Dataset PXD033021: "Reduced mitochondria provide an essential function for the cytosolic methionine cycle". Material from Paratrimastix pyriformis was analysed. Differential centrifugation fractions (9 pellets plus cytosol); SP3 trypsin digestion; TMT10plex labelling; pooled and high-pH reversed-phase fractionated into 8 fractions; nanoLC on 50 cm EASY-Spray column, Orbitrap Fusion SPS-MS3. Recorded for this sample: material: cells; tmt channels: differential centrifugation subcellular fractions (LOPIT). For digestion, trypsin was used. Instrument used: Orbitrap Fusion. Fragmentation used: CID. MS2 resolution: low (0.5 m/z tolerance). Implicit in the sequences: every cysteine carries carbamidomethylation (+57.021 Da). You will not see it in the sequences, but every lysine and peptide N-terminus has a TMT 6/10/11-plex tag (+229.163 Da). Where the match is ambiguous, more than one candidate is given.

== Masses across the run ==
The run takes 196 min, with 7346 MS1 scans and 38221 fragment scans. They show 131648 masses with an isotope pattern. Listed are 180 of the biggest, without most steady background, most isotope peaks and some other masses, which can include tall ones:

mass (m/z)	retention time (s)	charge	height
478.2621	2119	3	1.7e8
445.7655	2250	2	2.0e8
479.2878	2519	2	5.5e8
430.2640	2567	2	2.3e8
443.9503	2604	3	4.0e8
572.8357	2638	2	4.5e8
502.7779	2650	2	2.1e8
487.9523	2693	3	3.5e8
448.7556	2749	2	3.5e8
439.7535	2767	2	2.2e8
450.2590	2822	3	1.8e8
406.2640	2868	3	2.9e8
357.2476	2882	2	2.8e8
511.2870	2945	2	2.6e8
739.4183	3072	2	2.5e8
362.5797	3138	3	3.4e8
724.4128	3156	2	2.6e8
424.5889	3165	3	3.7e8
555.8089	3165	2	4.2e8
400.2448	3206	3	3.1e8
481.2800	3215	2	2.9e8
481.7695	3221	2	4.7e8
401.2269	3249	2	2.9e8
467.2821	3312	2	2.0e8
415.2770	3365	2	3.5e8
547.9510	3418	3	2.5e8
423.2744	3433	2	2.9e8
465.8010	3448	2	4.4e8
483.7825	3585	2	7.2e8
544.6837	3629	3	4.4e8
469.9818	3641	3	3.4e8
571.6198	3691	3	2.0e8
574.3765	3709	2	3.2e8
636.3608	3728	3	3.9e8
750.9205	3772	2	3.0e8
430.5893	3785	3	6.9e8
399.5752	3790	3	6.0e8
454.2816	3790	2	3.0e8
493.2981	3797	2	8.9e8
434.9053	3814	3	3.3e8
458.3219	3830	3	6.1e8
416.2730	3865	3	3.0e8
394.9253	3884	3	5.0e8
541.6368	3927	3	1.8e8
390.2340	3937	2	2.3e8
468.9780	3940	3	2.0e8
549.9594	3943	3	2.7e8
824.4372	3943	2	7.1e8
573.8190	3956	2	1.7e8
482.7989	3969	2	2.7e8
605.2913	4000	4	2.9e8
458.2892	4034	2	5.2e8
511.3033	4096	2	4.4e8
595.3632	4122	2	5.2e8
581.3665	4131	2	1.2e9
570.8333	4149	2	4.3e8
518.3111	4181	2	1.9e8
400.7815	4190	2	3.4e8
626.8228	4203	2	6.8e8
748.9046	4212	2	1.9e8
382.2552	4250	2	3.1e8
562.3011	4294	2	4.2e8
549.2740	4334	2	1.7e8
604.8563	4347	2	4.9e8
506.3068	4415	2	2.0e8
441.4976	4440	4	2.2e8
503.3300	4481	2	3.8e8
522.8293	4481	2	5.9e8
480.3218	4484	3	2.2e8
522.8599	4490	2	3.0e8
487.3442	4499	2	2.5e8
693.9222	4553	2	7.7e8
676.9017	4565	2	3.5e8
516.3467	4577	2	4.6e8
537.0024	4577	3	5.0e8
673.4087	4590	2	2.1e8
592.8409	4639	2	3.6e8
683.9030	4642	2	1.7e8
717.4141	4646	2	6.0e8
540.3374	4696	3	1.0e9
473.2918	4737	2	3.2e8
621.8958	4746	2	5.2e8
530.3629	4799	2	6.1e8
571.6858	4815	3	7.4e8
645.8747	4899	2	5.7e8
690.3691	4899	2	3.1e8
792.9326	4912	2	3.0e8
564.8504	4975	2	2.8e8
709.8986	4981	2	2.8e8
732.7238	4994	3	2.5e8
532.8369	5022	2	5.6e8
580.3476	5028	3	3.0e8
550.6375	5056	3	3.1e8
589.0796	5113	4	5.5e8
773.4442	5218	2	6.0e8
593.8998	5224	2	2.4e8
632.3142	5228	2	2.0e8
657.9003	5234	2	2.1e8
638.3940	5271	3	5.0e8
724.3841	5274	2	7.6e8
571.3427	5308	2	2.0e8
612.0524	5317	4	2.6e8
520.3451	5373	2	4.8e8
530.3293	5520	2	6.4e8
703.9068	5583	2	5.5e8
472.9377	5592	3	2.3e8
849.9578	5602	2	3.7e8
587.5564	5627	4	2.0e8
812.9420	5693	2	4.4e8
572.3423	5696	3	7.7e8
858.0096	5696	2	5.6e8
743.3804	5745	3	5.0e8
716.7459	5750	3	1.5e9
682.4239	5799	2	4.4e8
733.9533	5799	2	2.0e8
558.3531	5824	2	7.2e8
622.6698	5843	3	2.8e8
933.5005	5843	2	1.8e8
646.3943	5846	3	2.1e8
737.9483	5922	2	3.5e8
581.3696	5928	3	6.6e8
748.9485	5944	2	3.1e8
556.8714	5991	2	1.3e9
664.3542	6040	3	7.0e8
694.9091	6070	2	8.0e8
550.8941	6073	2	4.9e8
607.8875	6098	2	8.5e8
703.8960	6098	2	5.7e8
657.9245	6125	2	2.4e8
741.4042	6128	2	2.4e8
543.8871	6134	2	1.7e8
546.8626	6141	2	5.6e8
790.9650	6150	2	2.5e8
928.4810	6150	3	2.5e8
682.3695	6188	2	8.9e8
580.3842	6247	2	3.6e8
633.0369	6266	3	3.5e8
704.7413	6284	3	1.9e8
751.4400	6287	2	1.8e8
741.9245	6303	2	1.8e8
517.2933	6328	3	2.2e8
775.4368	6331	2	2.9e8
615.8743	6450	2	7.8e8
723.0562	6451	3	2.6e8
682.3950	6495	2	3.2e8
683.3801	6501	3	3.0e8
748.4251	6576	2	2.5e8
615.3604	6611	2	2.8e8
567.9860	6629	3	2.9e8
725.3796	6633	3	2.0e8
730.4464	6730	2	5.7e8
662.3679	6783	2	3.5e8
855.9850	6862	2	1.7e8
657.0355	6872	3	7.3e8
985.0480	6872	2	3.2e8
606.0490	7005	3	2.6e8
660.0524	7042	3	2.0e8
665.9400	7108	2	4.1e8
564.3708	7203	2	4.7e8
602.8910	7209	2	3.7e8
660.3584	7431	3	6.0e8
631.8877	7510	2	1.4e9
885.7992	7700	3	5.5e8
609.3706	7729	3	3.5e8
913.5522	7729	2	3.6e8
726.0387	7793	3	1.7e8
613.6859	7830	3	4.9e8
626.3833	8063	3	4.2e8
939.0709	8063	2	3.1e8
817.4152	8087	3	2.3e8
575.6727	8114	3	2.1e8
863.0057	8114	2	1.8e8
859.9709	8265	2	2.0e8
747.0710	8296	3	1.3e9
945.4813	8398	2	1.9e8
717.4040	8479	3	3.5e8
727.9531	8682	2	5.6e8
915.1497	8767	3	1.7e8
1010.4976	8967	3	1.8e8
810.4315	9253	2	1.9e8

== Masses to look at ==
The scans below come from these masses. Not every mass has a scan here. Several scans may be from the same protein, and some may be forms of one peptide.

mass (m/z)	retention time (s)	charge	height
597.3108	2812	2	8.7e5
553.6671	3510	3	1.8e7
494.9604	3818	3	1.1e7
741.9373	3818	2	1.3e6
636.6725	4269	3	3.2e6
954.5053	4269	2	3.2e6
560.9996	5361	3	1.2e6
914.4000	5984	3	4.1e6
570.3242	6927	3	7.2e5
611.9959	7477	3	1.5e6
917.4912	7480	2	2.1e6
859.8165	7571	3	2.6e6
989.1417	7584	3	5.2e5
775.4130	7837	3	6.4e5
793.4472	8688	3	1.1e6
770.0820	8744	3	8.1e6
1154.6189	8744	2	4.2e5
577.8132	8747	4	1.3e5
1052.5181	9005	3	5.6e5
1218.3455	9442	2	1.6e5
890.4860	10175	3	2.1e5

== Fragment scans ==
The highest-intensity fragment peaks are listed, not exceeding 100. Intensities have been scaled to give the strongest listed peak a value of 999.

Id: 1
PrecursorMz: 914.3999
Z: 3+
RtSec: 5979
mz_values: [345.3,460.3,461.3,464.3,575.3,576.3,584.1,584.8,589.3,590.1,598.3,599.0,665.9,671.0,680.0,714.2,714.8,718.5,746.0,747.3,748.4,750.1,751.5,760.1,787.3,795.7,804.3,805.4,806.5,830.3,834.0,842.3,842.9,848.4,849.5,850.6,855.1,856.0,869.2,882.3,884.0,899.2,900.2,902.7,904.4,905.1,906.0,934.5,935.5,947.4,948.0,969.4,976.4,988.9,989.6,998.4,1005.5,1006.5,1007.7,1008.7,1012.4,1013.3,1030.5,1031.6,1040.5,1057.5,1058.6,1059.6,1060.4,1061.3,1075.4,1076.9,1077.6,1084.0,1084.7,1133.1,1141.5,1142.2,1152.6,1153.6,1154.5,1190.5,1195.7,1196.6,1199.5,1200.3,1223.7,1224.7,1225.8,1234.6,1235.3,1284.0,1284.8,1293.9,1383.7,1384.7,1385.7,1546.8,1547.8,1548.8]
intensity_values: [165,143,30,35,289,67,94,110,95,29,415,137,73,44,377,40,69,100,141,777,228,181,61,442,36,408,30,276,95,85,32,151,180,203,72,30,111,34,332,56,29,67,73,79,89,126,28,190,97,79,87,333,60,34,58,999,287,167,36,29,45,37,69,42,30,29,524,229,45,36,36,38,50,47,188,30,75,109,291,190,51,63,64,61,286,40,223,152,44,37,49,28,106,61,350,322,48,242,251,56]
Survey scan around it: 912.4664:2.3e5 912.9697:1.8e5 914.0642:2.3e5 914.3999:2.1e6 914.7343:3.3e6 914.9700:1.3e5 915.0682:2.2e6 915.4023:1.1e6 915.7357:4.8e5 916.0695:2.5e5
Match: DDDGDTPLHYCAFAESEEDAVR
How sure: very high
Matched peaks:
y3 or b1 345.3
b2 or y4 460.3
b3 575.3
b3 M+1 576.3
y5 589.3
b9^2 598.3
b10^2 680.0
y6 718.5
b5 747.3
b5 M+1 748.4
b11^2 760.1
b12^2 795.7
y7 805.4
y7 M+1 806.5
b6-18 830.3
y14^2 842.3
b6 848.4
b6 M+1 849.5
b13^2 869.2
y15^2 899.2
b14^2 904.4
y8 934.5
y8 M+1 935.5
b15^2 969.4
y17^2 998.4
y9 1005.5
y9 M+1 1006.5
b8 1058.6
b8 M+1 1059.6
y10 1152.6
y10 M+1 1153.6
b9 1195.7
b9 M+1 1196.6
y21^2 or b19^2 1199.5
y11 1223.7
y11 M+1 1224.7
b20^2 1234.6
b21^2 1284.0
y12 1383.7
y12 M+1 1384.7
y13 1546.8
y13 M+1 1547.8

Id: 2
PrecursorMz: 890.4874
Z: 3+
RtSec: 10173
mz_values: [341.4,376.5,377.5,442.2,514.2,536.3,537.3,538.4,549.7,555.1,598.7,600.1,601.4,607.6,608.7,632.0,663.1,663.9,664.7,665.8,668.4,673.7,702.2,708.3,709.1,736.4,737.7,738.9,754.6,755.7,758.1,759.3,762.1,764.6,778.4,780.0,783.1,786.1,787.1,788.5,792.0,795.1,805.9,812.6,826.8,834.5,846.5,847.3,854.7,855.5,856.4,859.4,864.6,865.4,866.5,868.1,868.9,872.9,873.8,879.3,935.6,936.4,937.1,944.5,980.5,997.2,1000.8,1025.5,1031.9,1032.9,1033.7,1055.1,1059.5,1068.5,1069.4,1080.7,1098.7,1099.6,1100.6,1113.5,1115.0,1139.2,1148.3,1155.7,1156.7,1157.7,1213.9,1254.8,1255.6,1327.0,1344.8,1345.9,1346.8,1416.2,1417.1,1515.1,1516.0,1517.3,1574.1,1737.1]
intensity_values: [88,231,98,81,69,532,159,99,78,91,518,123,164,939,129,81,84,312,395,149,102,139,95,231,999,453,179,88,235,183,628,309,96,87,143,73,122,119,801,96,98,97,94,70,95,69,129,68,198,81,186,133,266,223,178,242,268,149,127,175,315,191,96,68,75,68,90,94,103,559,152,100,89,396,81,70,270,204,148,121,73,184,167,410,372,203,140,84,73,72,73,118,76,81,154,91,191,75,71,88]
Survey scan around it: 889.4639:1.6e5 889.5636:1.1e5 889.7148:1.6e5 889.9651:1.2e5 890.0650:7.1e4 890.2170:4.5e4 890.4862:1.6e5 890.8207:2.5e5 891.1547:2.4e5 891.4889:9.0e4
Match: AINLLTSGLTMAVGYAQEACK
How sure: very high
Matched peaks:
y1 376.5
y2 536.3
y2 M+1 537.3
b10-18^2 598.7
y3 or b10^2 607.6
y4 736.4
b5 754.6
b13^2 758.1
y5 or y14^2 864.6
b15^2 868.1
y6 935.6
y7-18 1080.7
y7 1098.7
y7 M+1 1099.6
y8 1155.7
y8 M+1 1156.7
b10 1213.9
y9 1254.8
b11-18 1327.0
b11 1344.8
b13 1515.1

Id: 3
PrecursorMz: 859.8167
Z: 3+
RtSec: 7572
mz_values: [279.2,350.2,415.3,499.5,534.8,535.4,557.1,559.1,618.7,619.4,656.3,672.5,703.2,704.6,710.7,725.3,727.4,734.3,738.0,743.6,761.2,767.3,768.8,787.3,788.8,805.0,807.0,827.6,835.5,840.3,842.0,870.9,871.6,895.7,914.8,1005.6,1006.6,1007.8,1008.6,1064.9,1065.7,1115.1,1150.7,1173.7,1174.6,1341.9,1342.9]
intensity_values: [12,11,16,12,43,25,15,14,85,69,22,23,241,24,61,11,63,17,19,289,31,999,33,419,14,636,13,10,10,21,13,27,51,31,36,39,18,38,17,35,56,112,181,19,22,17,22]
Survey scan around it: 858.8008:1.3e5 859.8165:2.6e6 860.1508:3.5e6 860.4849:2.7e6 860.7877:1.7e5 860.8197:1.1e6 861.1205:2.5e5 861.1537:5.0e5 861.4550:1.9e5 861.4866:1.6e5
Match: IEKPAAPAPAPAPASGEDVALF
How sure: very high
Matched peaks:
b6^2 534.8
b8^2 618.7
b10^2 703.2
b12^2 787.3
b14^2 870.9
b15^2 914.8
y10 1005.6
y10 M+1 1006.6
b17^2 1007.8
b19^2 1115.1

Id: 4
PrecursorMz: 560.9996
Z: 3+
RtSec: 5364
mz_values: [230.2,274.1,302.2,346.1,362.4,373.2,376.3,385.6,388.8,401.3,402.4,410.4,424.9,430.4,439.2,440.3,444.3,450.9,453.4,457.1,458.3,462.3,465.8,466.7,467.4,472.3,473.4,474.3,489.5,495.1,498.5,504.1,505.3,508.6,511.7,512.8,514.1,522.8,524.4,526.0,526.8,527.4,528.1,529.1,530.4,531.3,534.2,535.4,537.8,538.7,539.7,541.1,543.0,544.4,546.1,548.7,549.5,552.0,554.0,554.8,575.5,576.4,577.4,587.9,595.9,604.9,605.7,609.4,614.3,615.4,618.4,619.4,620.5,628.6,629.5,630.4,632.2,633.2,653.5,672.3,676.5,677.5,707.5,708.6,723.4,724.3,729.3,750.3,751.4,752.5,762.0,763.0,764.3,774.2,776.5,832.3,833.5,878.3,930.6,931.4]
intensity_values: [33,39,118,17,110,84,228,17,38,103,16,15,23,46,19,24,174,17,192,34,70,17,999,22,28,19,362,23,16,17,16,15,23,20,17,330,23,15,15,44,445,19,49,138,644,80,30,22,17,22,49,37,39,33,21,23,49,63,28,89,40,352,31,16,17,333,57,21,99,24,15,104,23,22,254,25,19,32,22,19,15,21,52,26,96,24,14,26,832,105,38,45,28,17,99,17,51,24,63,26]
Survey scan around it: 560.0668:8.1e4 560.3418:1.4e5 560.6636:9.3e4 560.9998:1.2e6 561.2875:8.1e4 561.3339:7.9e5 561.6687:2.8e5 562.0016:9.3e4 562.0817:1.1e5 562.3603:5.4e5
Match: VDLGHPGFVGPK
How sure: very high
Matched peaks:
y1 376.3
b6^2 424.9
b2 444.3
b7^2 453.4
y7^2 465.8
y2 473.4
y2 M+1 474.3
b8^2 526.8
y3 530.4
y3 M+1 531.3
b9^2 576.4
b10^2 604.9
b4 614.3
b4 M+1 615.4
y10^2 619.4
y4 629.5
y4 M+1 630.4
a5 723.4
b5 751.4
b5 M+1 752.5
y5 776.5
y6 833.5
y7 930.6
y7 M+1 931.4

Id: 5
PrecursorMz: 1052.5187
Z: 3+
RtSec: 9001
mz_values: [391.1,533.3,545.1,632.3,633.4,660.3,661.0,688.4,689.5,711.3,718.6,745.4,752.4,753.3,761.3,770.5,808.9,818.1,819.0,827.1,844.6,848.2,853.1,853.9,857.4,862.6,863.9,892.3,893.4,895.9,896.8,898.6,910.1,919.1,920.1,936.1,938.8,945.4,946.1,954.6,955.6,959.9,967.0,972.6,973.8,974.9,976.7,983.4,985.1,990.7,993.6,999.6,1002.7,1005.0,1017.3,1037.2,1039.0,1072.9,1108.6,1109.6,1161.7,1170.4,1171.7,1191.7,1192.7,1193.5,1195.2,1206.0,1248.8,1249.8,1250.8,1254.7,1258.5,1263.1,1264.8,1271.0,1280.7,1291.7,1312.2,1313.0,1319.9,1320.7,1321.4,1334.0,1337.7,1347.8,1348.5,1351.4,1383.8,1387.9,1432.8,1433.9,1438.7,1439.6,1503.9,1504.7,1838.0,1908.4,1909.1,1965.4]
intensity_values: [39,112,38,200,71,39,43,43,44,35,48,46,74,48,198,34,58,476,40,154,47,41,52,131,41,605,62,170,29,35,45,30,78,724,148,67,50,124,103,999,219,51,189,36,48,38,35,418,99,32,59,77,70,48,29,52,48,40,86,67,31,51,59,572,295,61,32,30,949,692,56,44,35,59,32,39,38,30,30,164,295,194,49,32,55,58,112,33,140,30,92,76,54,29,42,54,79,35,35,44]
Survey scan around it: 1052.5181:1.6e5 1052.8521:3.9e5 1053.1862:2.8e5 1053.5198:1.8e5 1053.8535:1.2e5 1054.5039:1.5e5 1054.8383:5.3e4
Match: EWSPYTDN(deam)GGTTLAIAGPDYAIVAADTR
How sure: high
Matched peaks:
y3 391.1
y5 533.3
y6 or b3 632.3
y7 745.4
y15^2 752.4
y16^2 808.9
b13^2 827.1
b14-18^2 or b14-17^2 853.9
b14^2 862.6
b5 892.3
b5 M+1 893.4
b15^2 919.1
b16-18^2 945.4
b16^2 954.6
y20^2 967.0
b17^2 983.4
b6 993.6
b7 1108.6
b7 M+1 1109.6
y11 1191.7
y11 M+1 1192.7
y12 1248.8
y12 M+1 1249.8
b9 1280.7
b23^2 1312.2
y13 1319.9
y13 M+1 1320.7
b10 1337.7
b24^2 1347.8
y14 1432.8
y14 M+1 1433.9
b11 1438.7
b11 M+1 1439.6
y15 1503.9

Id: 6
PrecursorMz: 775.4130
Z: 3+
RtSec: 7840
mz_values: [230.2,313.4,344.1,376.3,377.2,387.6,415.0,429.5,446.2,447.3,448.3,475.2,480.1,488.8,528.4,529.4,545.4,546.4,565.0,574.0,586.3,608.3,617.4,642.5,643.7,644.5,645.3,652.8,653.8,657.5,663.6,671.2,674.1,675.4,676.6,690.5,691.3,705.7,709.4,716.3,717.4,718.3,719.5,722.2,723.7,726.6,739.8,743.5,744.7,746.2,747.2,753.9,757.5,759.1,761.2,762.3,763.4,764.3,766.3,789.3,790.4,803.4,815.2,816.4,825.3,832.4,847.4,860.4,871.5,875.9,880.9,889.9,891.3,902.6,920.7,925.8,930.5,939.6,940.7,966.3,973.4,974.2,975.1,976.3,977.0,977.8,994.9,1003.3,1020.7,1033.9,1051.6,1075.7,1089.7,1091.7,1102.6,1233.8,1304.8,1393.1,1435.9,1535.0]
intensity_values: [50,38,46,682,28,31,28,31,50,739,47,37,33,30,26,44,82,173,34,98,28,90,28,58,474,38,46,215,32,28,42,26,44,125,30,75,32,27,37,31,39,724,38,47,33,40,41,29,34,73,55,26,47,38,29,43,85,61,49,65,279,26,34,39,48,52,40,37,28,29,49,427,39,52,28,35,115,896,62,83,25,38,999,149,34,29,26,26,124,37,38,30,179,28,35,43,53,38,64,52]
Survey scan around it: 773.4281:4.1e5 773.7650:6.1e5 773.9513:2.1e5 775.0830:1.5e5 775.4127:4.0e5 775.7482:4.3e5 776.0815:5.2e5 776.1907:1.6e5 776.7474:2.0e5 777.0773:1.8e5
Match: AAM(ox)GGLTELGSAMVDEVAK
How sure: very high
Matched peaks:
y1 376.3
y1 M+1 377.2
y2 447.3
y2 M+1 448.3
y3-18 528.4
b9^2 545.4
y3 546.4
b10^2 574.0
b11-18^2 608.3
b12-18^2 643.7
b12^2 652.8
y4-18 657.5
y4 675.4
y4 M+1 676.6
b13^2 718.3
y5 790.4
b7 847.4
y6-18 871.5
b16^2 889.9
b17-18^2 930.5
b17^2 939.6
b18-18^2 966.3
b18^2 975.1
y17^2 977.0
y7 1020.7
b9 1089.7
y8 1091.7
b12 1304.8

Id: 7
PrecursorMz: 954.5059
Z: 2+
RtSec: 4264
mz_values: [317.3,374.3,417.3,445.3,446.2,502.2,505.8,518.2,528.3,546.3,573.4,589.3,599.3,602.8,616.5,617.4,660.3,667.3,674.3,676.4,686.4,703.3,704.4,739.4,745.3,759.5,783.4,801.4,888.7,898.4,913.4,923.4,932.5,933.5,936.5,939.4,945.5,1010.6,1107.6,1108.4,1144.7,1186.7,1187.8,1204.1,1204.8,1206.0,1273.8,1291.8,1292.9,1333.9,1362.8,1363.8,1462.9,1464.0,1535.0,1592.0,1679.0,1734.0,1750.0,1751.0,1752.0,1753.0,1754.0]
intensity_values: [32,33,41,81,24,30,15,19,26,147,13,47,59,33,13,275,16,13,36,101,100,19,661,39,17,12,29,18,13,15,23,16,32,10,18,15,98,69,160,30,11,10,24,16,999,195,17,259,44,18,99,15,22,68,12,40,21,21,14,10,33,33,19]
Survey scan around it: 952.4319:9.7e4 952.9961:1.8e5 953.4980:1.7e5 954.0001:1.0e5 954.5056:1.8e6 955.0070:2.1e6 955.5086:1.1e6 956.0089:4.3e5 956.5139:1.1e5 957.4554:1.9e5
Match: SGATASPPPPAAVEEAAR
How sure: very high
Matched peaks:
b2 374.3
a3 417.3
b3 445.3
b4-18 528.3
b4 546.3
a5 589.3
b5-18 599.3
y12^2 602.8
b5 617.4
y6 674.3
a6 676.4
b6-18 686.4
b6 704.4
b7-18 783.4
y9 913.4
precursor-18^2 945.5
y10 1010.6
y11 1107.6
y11 M+1 1108.4
y12-17 1187.8
y12 1204.8
y13 1291.8
y13 M+1 1292.9
y14 1362.8
y14 M+1 1363.8
b14 1462.9
y15 1464.0
b17 1734.0

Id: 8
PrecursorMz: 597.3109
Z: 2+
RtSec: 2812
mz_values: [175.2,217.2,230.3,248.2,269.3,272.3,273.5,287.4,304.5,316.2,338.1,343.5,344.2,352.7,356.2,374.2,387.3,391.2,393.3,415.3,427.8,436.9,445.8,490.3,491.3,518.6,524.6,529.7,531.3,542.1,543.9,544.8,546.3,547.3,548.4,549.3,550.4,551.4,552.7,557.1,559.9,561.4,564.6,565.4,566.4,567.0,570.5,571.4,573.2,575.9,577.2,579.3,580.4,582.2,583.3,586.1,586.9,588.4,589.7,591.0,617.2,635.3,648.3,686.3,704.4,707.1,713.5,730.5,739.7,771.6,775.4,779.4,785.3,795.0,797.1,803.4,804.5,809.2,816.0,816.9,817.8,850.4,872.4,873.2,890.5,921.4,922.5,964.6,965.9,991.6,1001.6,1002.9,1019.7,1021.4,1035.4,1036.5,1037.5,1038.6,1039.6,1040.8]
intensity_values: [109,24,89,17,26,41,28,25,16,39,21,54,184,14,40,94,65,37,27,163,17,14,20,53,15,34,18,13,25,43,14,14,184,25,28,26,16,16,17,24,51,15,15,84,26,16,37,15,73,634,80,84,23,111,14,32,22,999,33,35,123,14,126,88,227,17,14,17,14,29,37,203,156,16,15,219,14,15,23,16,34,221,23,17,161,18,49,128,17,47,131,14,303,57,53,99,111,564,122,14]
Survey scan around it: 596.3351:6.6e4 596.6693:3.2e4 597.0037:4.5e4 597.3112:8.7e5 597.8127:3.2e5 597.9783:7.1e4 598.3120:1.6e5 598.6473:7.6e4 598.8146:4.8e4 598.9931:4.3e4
Match: NAMASVSER
How sure: very high
Matched peaks:
y1 175.2
a1 316.2
b1 344.2
y3-17 374.2
a2 387.3
y3 391.2
b2 415.3
y4 490.3
y4 M+1 491.3
b3 546.3
b3 M+1 547.3
y5 577.2
precursor-18^2 588.4
y6 648.3
b5-18 686.3
b5 704.4
y7 779.4
b6 803.4
b6 M+1 804.5
y8 850.4
b7 890.5
a8 991.6
b8-18 1001.6
b8 1019.7

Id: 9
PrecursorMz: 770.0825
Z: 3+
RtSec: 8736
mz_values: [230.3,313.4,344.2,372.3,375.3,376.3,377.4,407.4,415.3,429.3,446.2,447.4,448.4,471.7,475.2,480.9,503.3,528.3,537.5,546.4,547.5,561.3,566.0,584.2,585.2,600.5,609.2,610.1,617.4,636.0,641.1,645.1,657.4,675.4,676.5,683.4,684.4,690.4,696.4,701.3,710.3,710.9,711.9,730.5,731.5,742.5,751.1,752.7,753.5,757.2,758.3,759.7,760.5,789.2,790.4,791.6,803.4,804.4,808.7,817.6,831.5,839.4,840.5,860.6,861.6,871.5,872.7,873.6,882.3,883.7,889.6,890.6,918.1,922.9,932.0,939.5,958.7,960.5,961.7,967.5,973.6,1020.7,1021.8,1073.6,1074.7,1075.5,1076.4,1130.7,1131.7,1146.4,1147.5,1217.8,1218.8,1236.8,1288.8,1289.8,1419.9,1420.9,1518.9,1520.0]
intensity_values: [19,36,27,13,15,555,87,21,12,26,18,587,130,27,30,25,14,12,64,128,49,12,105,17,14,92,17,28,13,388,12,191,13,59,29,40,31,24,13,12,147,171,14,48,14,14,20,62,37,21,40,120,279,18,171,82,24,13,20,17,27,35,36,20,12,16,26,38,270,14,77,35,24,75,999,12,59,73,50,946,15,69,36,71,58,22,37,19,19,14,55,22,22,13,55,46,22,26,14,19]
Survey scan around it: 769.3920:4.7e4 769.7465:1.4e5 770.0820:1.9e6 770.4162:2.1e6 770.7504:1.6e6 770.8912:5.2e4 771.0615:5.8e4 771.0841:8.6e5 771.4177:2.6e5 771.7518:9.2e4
Against scan 6, the neutral mass is about 15.99 Da lighter. Recurring here: scan 6's y1, y2, y3, y5 and y7. Shifted by that mass, divided by the ion's charge: scan 6's b7 to 831.5, b10^2 to 566.0, b12 to 1288.8, b12^2 to 645.1, b13^2 to 710.3.
Match: AAMGGLTELGSAMVDEVAK
How sure: very high
Matched peaks:
a2 344.2
y1 376.3
y1 M+1 377.4
y2 447.4
y2 M+1 448.4
y3 546.4
y3 M+1 547.5
b10^2 566.0
b11-18^2 600.5
b12-18^2 636.0
b12^2 645.1
b13^2 710.3
b6 730.5
b6 M+1 731.5
b14^2 759.7
y5 790.4
y5 M+1 791.6
b7 831.5
b16^2 882.3
y6 889.6
y6 M+1 890.6
b17^2 932.0
b8 960.5
b8 M+1 961.7
y7 1020.7
y7 M+1 1021.8
b10 1130.7
b12 1288.8
b12 M+1 1289.8

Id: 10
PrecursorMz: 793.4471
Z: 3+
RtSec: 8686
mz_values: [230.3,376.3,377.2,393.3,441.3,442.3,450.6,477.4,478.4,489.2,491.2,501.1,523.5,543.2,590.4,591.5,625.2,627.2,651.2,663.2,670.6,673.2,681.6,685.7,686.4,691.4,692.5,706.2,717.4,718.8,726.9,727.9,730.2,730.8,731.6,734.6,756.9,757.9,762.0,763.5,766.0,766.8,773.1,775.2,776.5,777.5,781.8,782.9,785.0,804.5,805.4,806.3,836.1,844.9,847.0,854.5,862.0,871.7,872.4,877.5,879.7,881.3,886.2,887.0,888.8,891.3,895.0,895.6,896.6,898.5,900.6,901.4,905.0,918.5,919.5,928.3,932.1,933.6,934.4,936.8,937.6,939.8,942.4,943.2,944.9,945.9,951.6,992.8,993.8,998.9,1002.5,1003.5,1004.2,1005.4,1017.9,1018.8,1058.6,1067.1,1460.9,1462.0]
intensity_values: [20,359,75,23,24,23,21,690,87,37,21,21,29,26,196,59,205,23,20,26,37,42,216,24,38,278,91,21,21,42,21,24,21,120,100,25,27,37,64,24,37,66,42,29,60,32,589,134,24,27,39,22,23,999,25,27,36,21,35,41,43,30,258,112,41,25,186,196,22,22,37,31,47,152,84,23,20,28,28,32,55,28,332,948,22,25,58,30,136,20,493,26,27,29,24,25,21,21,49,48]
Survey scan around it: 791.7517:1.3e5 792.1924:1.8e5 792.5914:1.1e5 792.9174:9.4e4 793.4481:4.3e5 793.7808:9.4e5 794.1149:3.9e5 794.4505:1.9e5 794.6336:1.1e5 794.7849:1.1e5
Match: EEAM(ox)VLSNELVNLTITK
How sure: very high
Matched peaks:
y1 376.3
y1 M+1 377.2
y2 477.4
y2 M+1 478.4
y3 590.4
y3 M+1 591.5
b9^2 625.2
b10^2 681.6
y4 691.4
y4 M+1 692.5
b4 706.2
b11^2 or y11^2 730.8
y5 804.5
b5 805.4
b5 M+1 806.3
b13^2 844.9
b14-18^2 886.2
b14^2 895.0
y6 918.5
y6 M+1 919.5
b15-18^2 942.4
b16^2 1002.5
b7 1005.4

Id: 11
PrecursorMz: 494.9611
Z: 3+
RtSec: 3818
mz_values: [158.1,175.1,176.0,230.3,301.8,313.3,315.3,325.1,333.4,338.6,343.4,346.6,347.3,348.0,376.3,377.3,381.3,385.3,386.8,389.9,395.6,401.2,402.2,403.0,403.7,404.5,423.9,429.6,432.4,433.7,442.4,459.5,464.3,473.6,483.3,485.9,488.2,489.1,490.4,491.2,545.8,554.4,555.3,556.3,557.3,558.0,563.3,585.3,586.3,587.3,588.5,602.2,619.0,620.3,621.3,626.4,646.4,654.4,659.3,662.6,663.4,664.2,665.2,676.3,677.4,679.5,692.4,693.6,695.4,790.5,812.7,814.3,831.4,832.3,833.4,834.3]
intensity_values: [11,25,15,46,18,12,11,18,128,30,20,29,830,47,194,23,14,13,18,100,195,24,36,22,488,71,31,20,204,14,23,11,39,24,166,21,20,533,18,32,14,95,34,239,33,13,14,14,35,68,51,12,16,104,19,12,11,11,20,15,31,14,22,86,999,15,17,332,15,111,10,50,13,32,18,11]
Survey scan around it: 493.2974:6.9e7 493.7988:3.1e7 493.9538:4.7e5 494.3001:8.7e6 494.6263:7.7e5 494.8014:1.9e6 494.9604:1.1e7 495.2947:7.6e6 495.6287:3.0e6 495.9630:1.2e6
Match: IVNHLGEDK
How sure: very high
Matched peaks:
b1 343.4
b4^2 347.3
y1 376.3
y1 M+1 377.3
y5^2 or b5-17^2 395.6
b5^2 403.7
b6^2 432.4
b2 442.4
y6^2 464.3
precursor-18^3 489.1
y2 491.2
b8^2 554.4
b3 556.3
b3 M+1 557.3
y3 620.3
y3 M+1 621.3
y4 677.4
b4 693.6
y5 790.5

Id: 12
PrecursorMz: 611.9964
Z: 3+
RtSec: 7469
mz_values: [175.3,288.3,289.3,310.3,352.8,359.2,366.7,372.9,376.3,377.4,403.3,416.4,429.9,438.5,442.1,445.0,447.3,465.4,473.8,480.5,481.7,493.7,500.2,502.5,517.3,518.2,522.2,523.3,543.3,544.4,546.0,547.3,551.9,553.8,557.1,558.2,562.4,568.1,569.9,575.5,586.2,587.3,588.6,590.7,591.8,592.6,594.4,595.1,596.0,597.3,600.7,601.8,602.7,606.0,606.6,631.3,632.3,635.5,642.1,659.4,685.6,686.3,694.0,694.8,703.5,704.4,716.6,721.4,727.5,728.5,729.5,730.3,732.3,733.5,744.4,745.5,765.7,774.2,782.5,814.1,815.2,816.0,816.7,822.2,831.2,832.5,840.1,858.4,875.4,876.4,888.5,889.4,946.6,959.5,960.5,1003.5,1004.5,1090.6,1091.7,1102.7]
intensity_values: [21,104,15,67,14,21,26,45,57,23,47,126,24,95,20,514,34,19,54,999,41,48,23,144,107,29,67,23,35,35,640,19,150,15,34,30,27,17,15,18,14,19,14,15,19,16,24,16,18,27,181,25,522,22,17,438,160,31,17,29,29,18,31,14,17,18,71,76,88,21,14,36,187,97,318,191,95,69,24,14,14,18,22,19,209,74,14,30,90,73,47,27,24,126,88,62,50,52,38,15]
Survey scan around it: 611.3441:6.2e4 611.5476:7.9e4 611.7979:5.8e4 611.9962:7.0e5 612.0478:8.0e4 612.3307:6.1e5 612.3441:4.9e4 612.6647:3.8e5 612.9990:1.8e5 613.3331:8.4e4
Match: EYPIVGAMINNDLR
How sure: very high
Matched peaks:
y2 288.3
b1 359.2
y3 403.3
b5^2 416.4
y7^2 438.5
b6^2 445.0
y8^2 473.8
b7^2 480.5
y4-17 500.2
y9^2 502.5
y4 517.3
y4 M+1 518.2
b2 522.2
b2 M+1 523.3
b8^2 546.0
y10^2 551.9
b9^2 602.7
y5 631.3
y5 M+1 632.3
b10^2 659.4
b4 732.3
b4 M+1 733.5
y6 744.4
y6 M+1 745.5
y7-17 858.4
y7 875.4
b6 888.5
b6 M+1 889.4
y8 946.6
b7 959.5
b7 M+1 960.5
y9 1003.5
y9 M+1 1004.5
b8 1090.6
b8 M+1 1091.7

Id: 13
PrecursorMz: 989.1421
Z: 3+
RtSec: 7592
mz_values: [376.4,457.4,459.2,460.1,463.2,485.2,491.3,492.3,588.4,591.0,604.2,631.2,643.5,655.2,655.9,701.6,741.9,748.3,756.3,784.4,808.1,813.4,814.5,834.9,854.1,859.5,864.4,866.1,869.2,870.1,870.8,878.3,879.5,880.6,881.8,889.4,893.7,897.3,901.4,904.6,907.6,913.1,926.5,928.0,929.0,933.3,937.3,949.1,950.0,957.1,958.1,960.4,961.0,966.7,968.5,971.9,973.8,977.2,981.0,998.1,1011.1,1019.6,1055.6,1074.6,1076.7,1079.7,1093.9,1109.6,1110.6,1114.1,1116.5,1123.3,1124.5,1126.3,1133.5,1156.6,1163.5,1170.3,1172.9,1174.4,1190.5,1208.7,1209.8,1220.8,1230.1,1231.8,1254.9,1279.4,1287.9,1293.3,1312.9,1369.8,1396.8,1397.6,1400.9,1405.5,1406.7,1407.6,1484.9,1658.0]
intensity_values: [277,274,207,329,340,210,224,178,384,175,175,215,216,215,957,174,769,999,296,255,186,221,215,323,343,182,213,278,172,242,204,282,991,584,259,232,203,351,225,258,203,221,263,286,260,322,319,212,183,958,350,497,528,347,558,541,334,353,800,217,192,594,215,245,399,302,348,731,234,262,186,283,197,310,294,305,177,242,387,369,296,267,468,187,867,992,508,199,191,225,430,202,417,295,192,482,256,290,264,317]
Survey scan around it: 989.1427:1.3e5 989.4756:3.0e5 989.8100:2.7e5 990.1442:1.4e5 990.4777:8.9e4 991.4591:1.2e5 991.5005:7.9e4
Match: NDEIGTSFDFEGDEWMYKPAR
How sure: low
Matched peaks:
b2 459.2
b3 588.4
y7^2 591.0
b6 859.5
y12^2 879.5
b14^2 893.7
y13^2 937.3
b17^2 or y17^2 1133.5
y7-17 1163.5
b9-18 1190.5
b9 1208.7
y9-17 1407.6
b11 1484.9

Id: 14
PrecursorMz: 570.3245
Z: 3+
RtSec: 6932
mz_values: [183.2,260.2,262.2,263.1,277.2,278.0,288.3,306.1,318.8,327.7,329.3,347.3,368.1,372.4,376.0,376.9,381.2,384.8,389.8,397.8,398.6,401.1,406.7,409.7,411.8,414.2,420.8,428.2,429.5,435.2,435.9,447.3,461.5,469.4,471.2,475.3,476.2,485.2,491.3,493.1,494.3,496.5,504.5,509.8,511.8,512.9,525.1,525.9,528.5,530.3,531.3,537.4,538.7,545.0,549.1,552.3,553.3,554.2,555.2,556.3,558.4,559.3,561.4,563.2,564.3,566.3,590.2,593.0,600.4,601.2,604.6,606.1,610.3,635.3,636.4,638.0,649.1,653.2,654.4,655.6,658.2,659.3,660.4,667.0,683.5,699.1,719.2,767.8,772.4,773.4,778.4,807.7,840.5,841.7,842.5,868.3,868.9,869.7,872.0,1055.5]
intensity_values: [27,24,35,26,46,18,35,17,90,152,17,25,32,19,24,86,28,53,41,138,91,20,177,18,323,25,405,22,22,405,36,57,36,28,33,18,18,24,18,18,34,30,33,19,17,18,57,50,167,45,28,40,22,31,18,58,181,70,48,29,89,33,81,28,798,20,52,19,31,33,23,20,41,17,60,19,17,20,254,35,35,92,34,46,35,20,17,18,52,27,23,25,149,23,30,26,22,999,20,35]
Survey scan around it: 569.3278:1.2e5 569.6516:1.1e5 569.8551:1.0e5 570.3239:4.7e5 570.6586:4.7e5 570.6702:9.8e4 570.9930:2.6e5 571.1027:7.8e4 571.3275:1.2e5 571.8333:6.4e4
Match: VSHTWPIEELLR
How sure: very high
Matched peaks:
y2 288.3
b4-18^2 318.8
b4^2 327.7
b5^2 420.8
y7^2 435.2
y8^2 528.5
y4 530.3
b3 553.3
b3 M+1 554.2
precursor-18^3 564.3
b4-18 636.4
b4 654.4
y5 659.3
y5 M+1 660.4
y6 772.4
y6 M+1 773.4
b5 840.5
b5 M+1 841.7
y7 869.7
y8 1055.5

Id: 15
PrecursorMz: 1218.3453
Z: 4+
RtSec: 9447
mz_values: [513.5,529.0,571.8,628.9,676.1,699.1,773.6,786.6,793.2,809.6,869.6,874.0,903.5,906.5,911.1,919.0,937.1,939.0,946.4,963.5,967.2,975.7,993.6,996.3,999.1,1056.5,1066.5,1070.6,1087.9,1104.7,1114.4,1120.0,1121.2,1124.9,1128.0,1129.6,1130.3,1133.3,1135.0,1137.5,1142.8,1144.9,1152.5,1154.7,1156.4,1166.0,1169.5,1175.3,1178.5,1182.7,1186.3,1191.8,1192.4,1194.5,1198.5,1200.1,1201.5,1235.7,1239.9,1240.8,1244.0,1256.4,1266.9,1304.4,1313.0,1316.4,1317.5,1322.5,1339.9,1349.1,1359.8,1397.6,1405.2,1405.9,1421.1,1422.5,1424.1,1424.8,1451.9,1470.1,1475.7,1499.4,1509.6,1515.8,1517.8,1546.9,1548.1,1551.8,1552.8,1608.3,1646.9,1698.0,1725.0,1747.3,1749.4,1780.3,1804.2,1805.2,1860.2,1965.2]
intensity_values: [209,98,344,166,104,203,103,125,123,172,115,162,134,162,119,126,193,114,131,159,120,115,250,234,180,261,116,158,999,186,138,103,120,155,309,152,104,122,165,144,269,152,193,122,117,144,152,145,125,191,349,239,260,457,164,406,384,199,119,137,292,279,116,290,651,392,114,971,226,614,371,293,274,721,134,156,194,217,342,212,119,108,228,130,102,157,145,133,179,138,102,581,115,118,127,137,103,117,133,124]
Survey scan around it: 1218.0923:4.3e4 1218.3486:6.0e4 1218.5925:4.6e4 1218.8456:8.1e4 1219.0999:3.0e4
Match: LNVTELNELGYAQEEQLAELEEESKETDDNALMSAAEER selected as M+1
How sure: low
Could also be: LNVTELNELGYAQEEQLAELEEESKETDDN(deam)ALMSAAEER, very low
Deamidation and a 13C precursor both add about 1 Da.
Matched peaks (best match):
b8^2 571.8
b5 786.6
y7 793.2
y8 906.5
y18^2 1128.0
b8 1142.8
y19^2 1192.4
y21^2 1313.0
y22^2 1349.1
y23^2 or y35^3 1405.2
y13 1422.5
b11 1475.7
b12 1546.9
b12 M+1 1548.1
y14 1551.8
y28^2 1698.0

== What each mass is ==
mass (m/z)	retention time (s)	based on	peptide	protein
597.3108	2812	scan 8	NAMASVSER	Proteasome subunit beta (A0ABQ8U765)
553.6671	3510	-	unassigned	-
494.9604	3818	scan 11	IVNHLGEDK	EF-hand domain-containing protein (A0ABQ8UCX7)
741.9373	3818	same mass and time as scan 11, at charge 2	IVNHLGEDK	EF-hand domain-containing protein (A0ABQ8UCX7)
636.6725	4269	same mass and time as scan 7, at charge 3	SGATASPPPPAAVEEAAR	B30.2/SPRY domain-containing protein (A0ABQ8UBA0)
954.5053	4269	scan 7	SGATASPPPPAAVEEAAR	B30.2/SPRY domain-containing protein (A0ABQ8UBA0)
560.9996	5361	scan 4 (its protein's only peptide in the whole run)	VDLGHPGFVGPK	Phosphatidylinositol 4-phosphate 5-kinase 9 (A0ABQ8U802) (rests on one peptide)
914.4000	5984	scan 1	DDDGDTPLHYCAFAESEEDAVR	B30.2/SPRY domain-containing protein (A0ABQ8UBA0)
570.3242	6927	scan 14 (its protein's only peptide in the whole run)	VSHTWPIEELLR	Exocyst complex component Sec3 PIP2-binding N-terminal domain-containing protein (A0ABQ8US07) (rests on one peptide)
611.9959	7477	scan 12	EYPIVGAMINNDLR	Uridine kinase (A0ABQ8UFN3)
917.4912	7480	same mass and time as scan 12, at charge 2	EYPIVGAMINNDLR	Uridine kinase (A0ABQ8UFN3)
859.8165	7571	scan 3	IEKPAAPAPAPAPASGEDVALF	EF-hand domain-containing protein (A0ABQ8UCX7)
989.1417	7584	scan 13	NDEIGTSFDFEGDEWMYKPAR (uncertain)	B30.2/SPRY domain-containing protein (A0ABQ8UBA0), if the peptide is right
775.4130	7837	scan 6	AAM(ox)GGLTELGSAMVDEVAK	EF-hand domain-containing protein (A0ABQ8UCX7)
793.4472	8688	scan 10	EEAM(ox)VLSNELVNLTITK	EF-hand domain-containing protein (A0ABQ8UCX7)
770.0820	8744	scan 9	AAMGGLTELGSAMVDEVAK	EF-hand domain-containing protein (A0ABQ8UCX7)
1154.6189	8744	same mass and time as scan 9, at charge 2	AAMGGLTELGSAMVDEVAK	EF-hand domain-containing protein (A0ABQ8UCX7)
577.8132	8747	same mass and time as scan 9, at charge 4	AAMGGLTELGSAMVDEVAK	EF-hand domain-containing protein (A0ABQ8UCX7)
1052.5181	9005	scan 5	EWSPYTDN(deam)GGTTLAIAGPDYAIVAADTR	Proteasome subunit beta (A0ABQ8U765)
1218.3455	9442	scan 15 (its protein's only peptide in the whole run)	LNVTELNELGYAQEEQLAELEEESKETDDNALMSAAEER selected as M+1 (uncertain)	Exocyst complex component Sec3 PIP2-binding N-terminal domain-containing protein (A0ABQ8US07) (rests on one peptide)
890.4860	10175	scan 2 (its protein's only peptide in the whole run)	AINLLTSGLTMAVGYAQEACK	Uncharacterized protein (A0ABQ8UKW1) (rests on one peptide)

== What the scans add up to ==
- Scans 1 and 7: 2 peptides of B30.2/SPRY domain-containing protein (PAPYR_9781, A0ABQ8UBA0). These scans cover residues 830-851 and 892-909 of its 946 residues. Scan 13 may belong here too.
- Scans 3, 6, 9, 10 and 11: 4 peptides of EF-hand domain-containing protein (PAPYR_7501, A0ABQ8UCX7). These scans cover residues 46-62, 83-101, 130-138 and 159-180 of its 180 residues.
- Scans 5 and 8: 2 peptides of Proteasome subunit beta (PAPYR_9917, A0ABQ8U765). These scans cover residues 15-42 and 190-198 of its 234 residues.
- Scans 14 and 15: 2 peptides of Exocyst complex component Sec3 PIP2-binding N-terminal domain-containing protein (PAPYR_2571, A0ABQ8US07). These scans cover residues 62-73 and 125-163 of its 540 residues.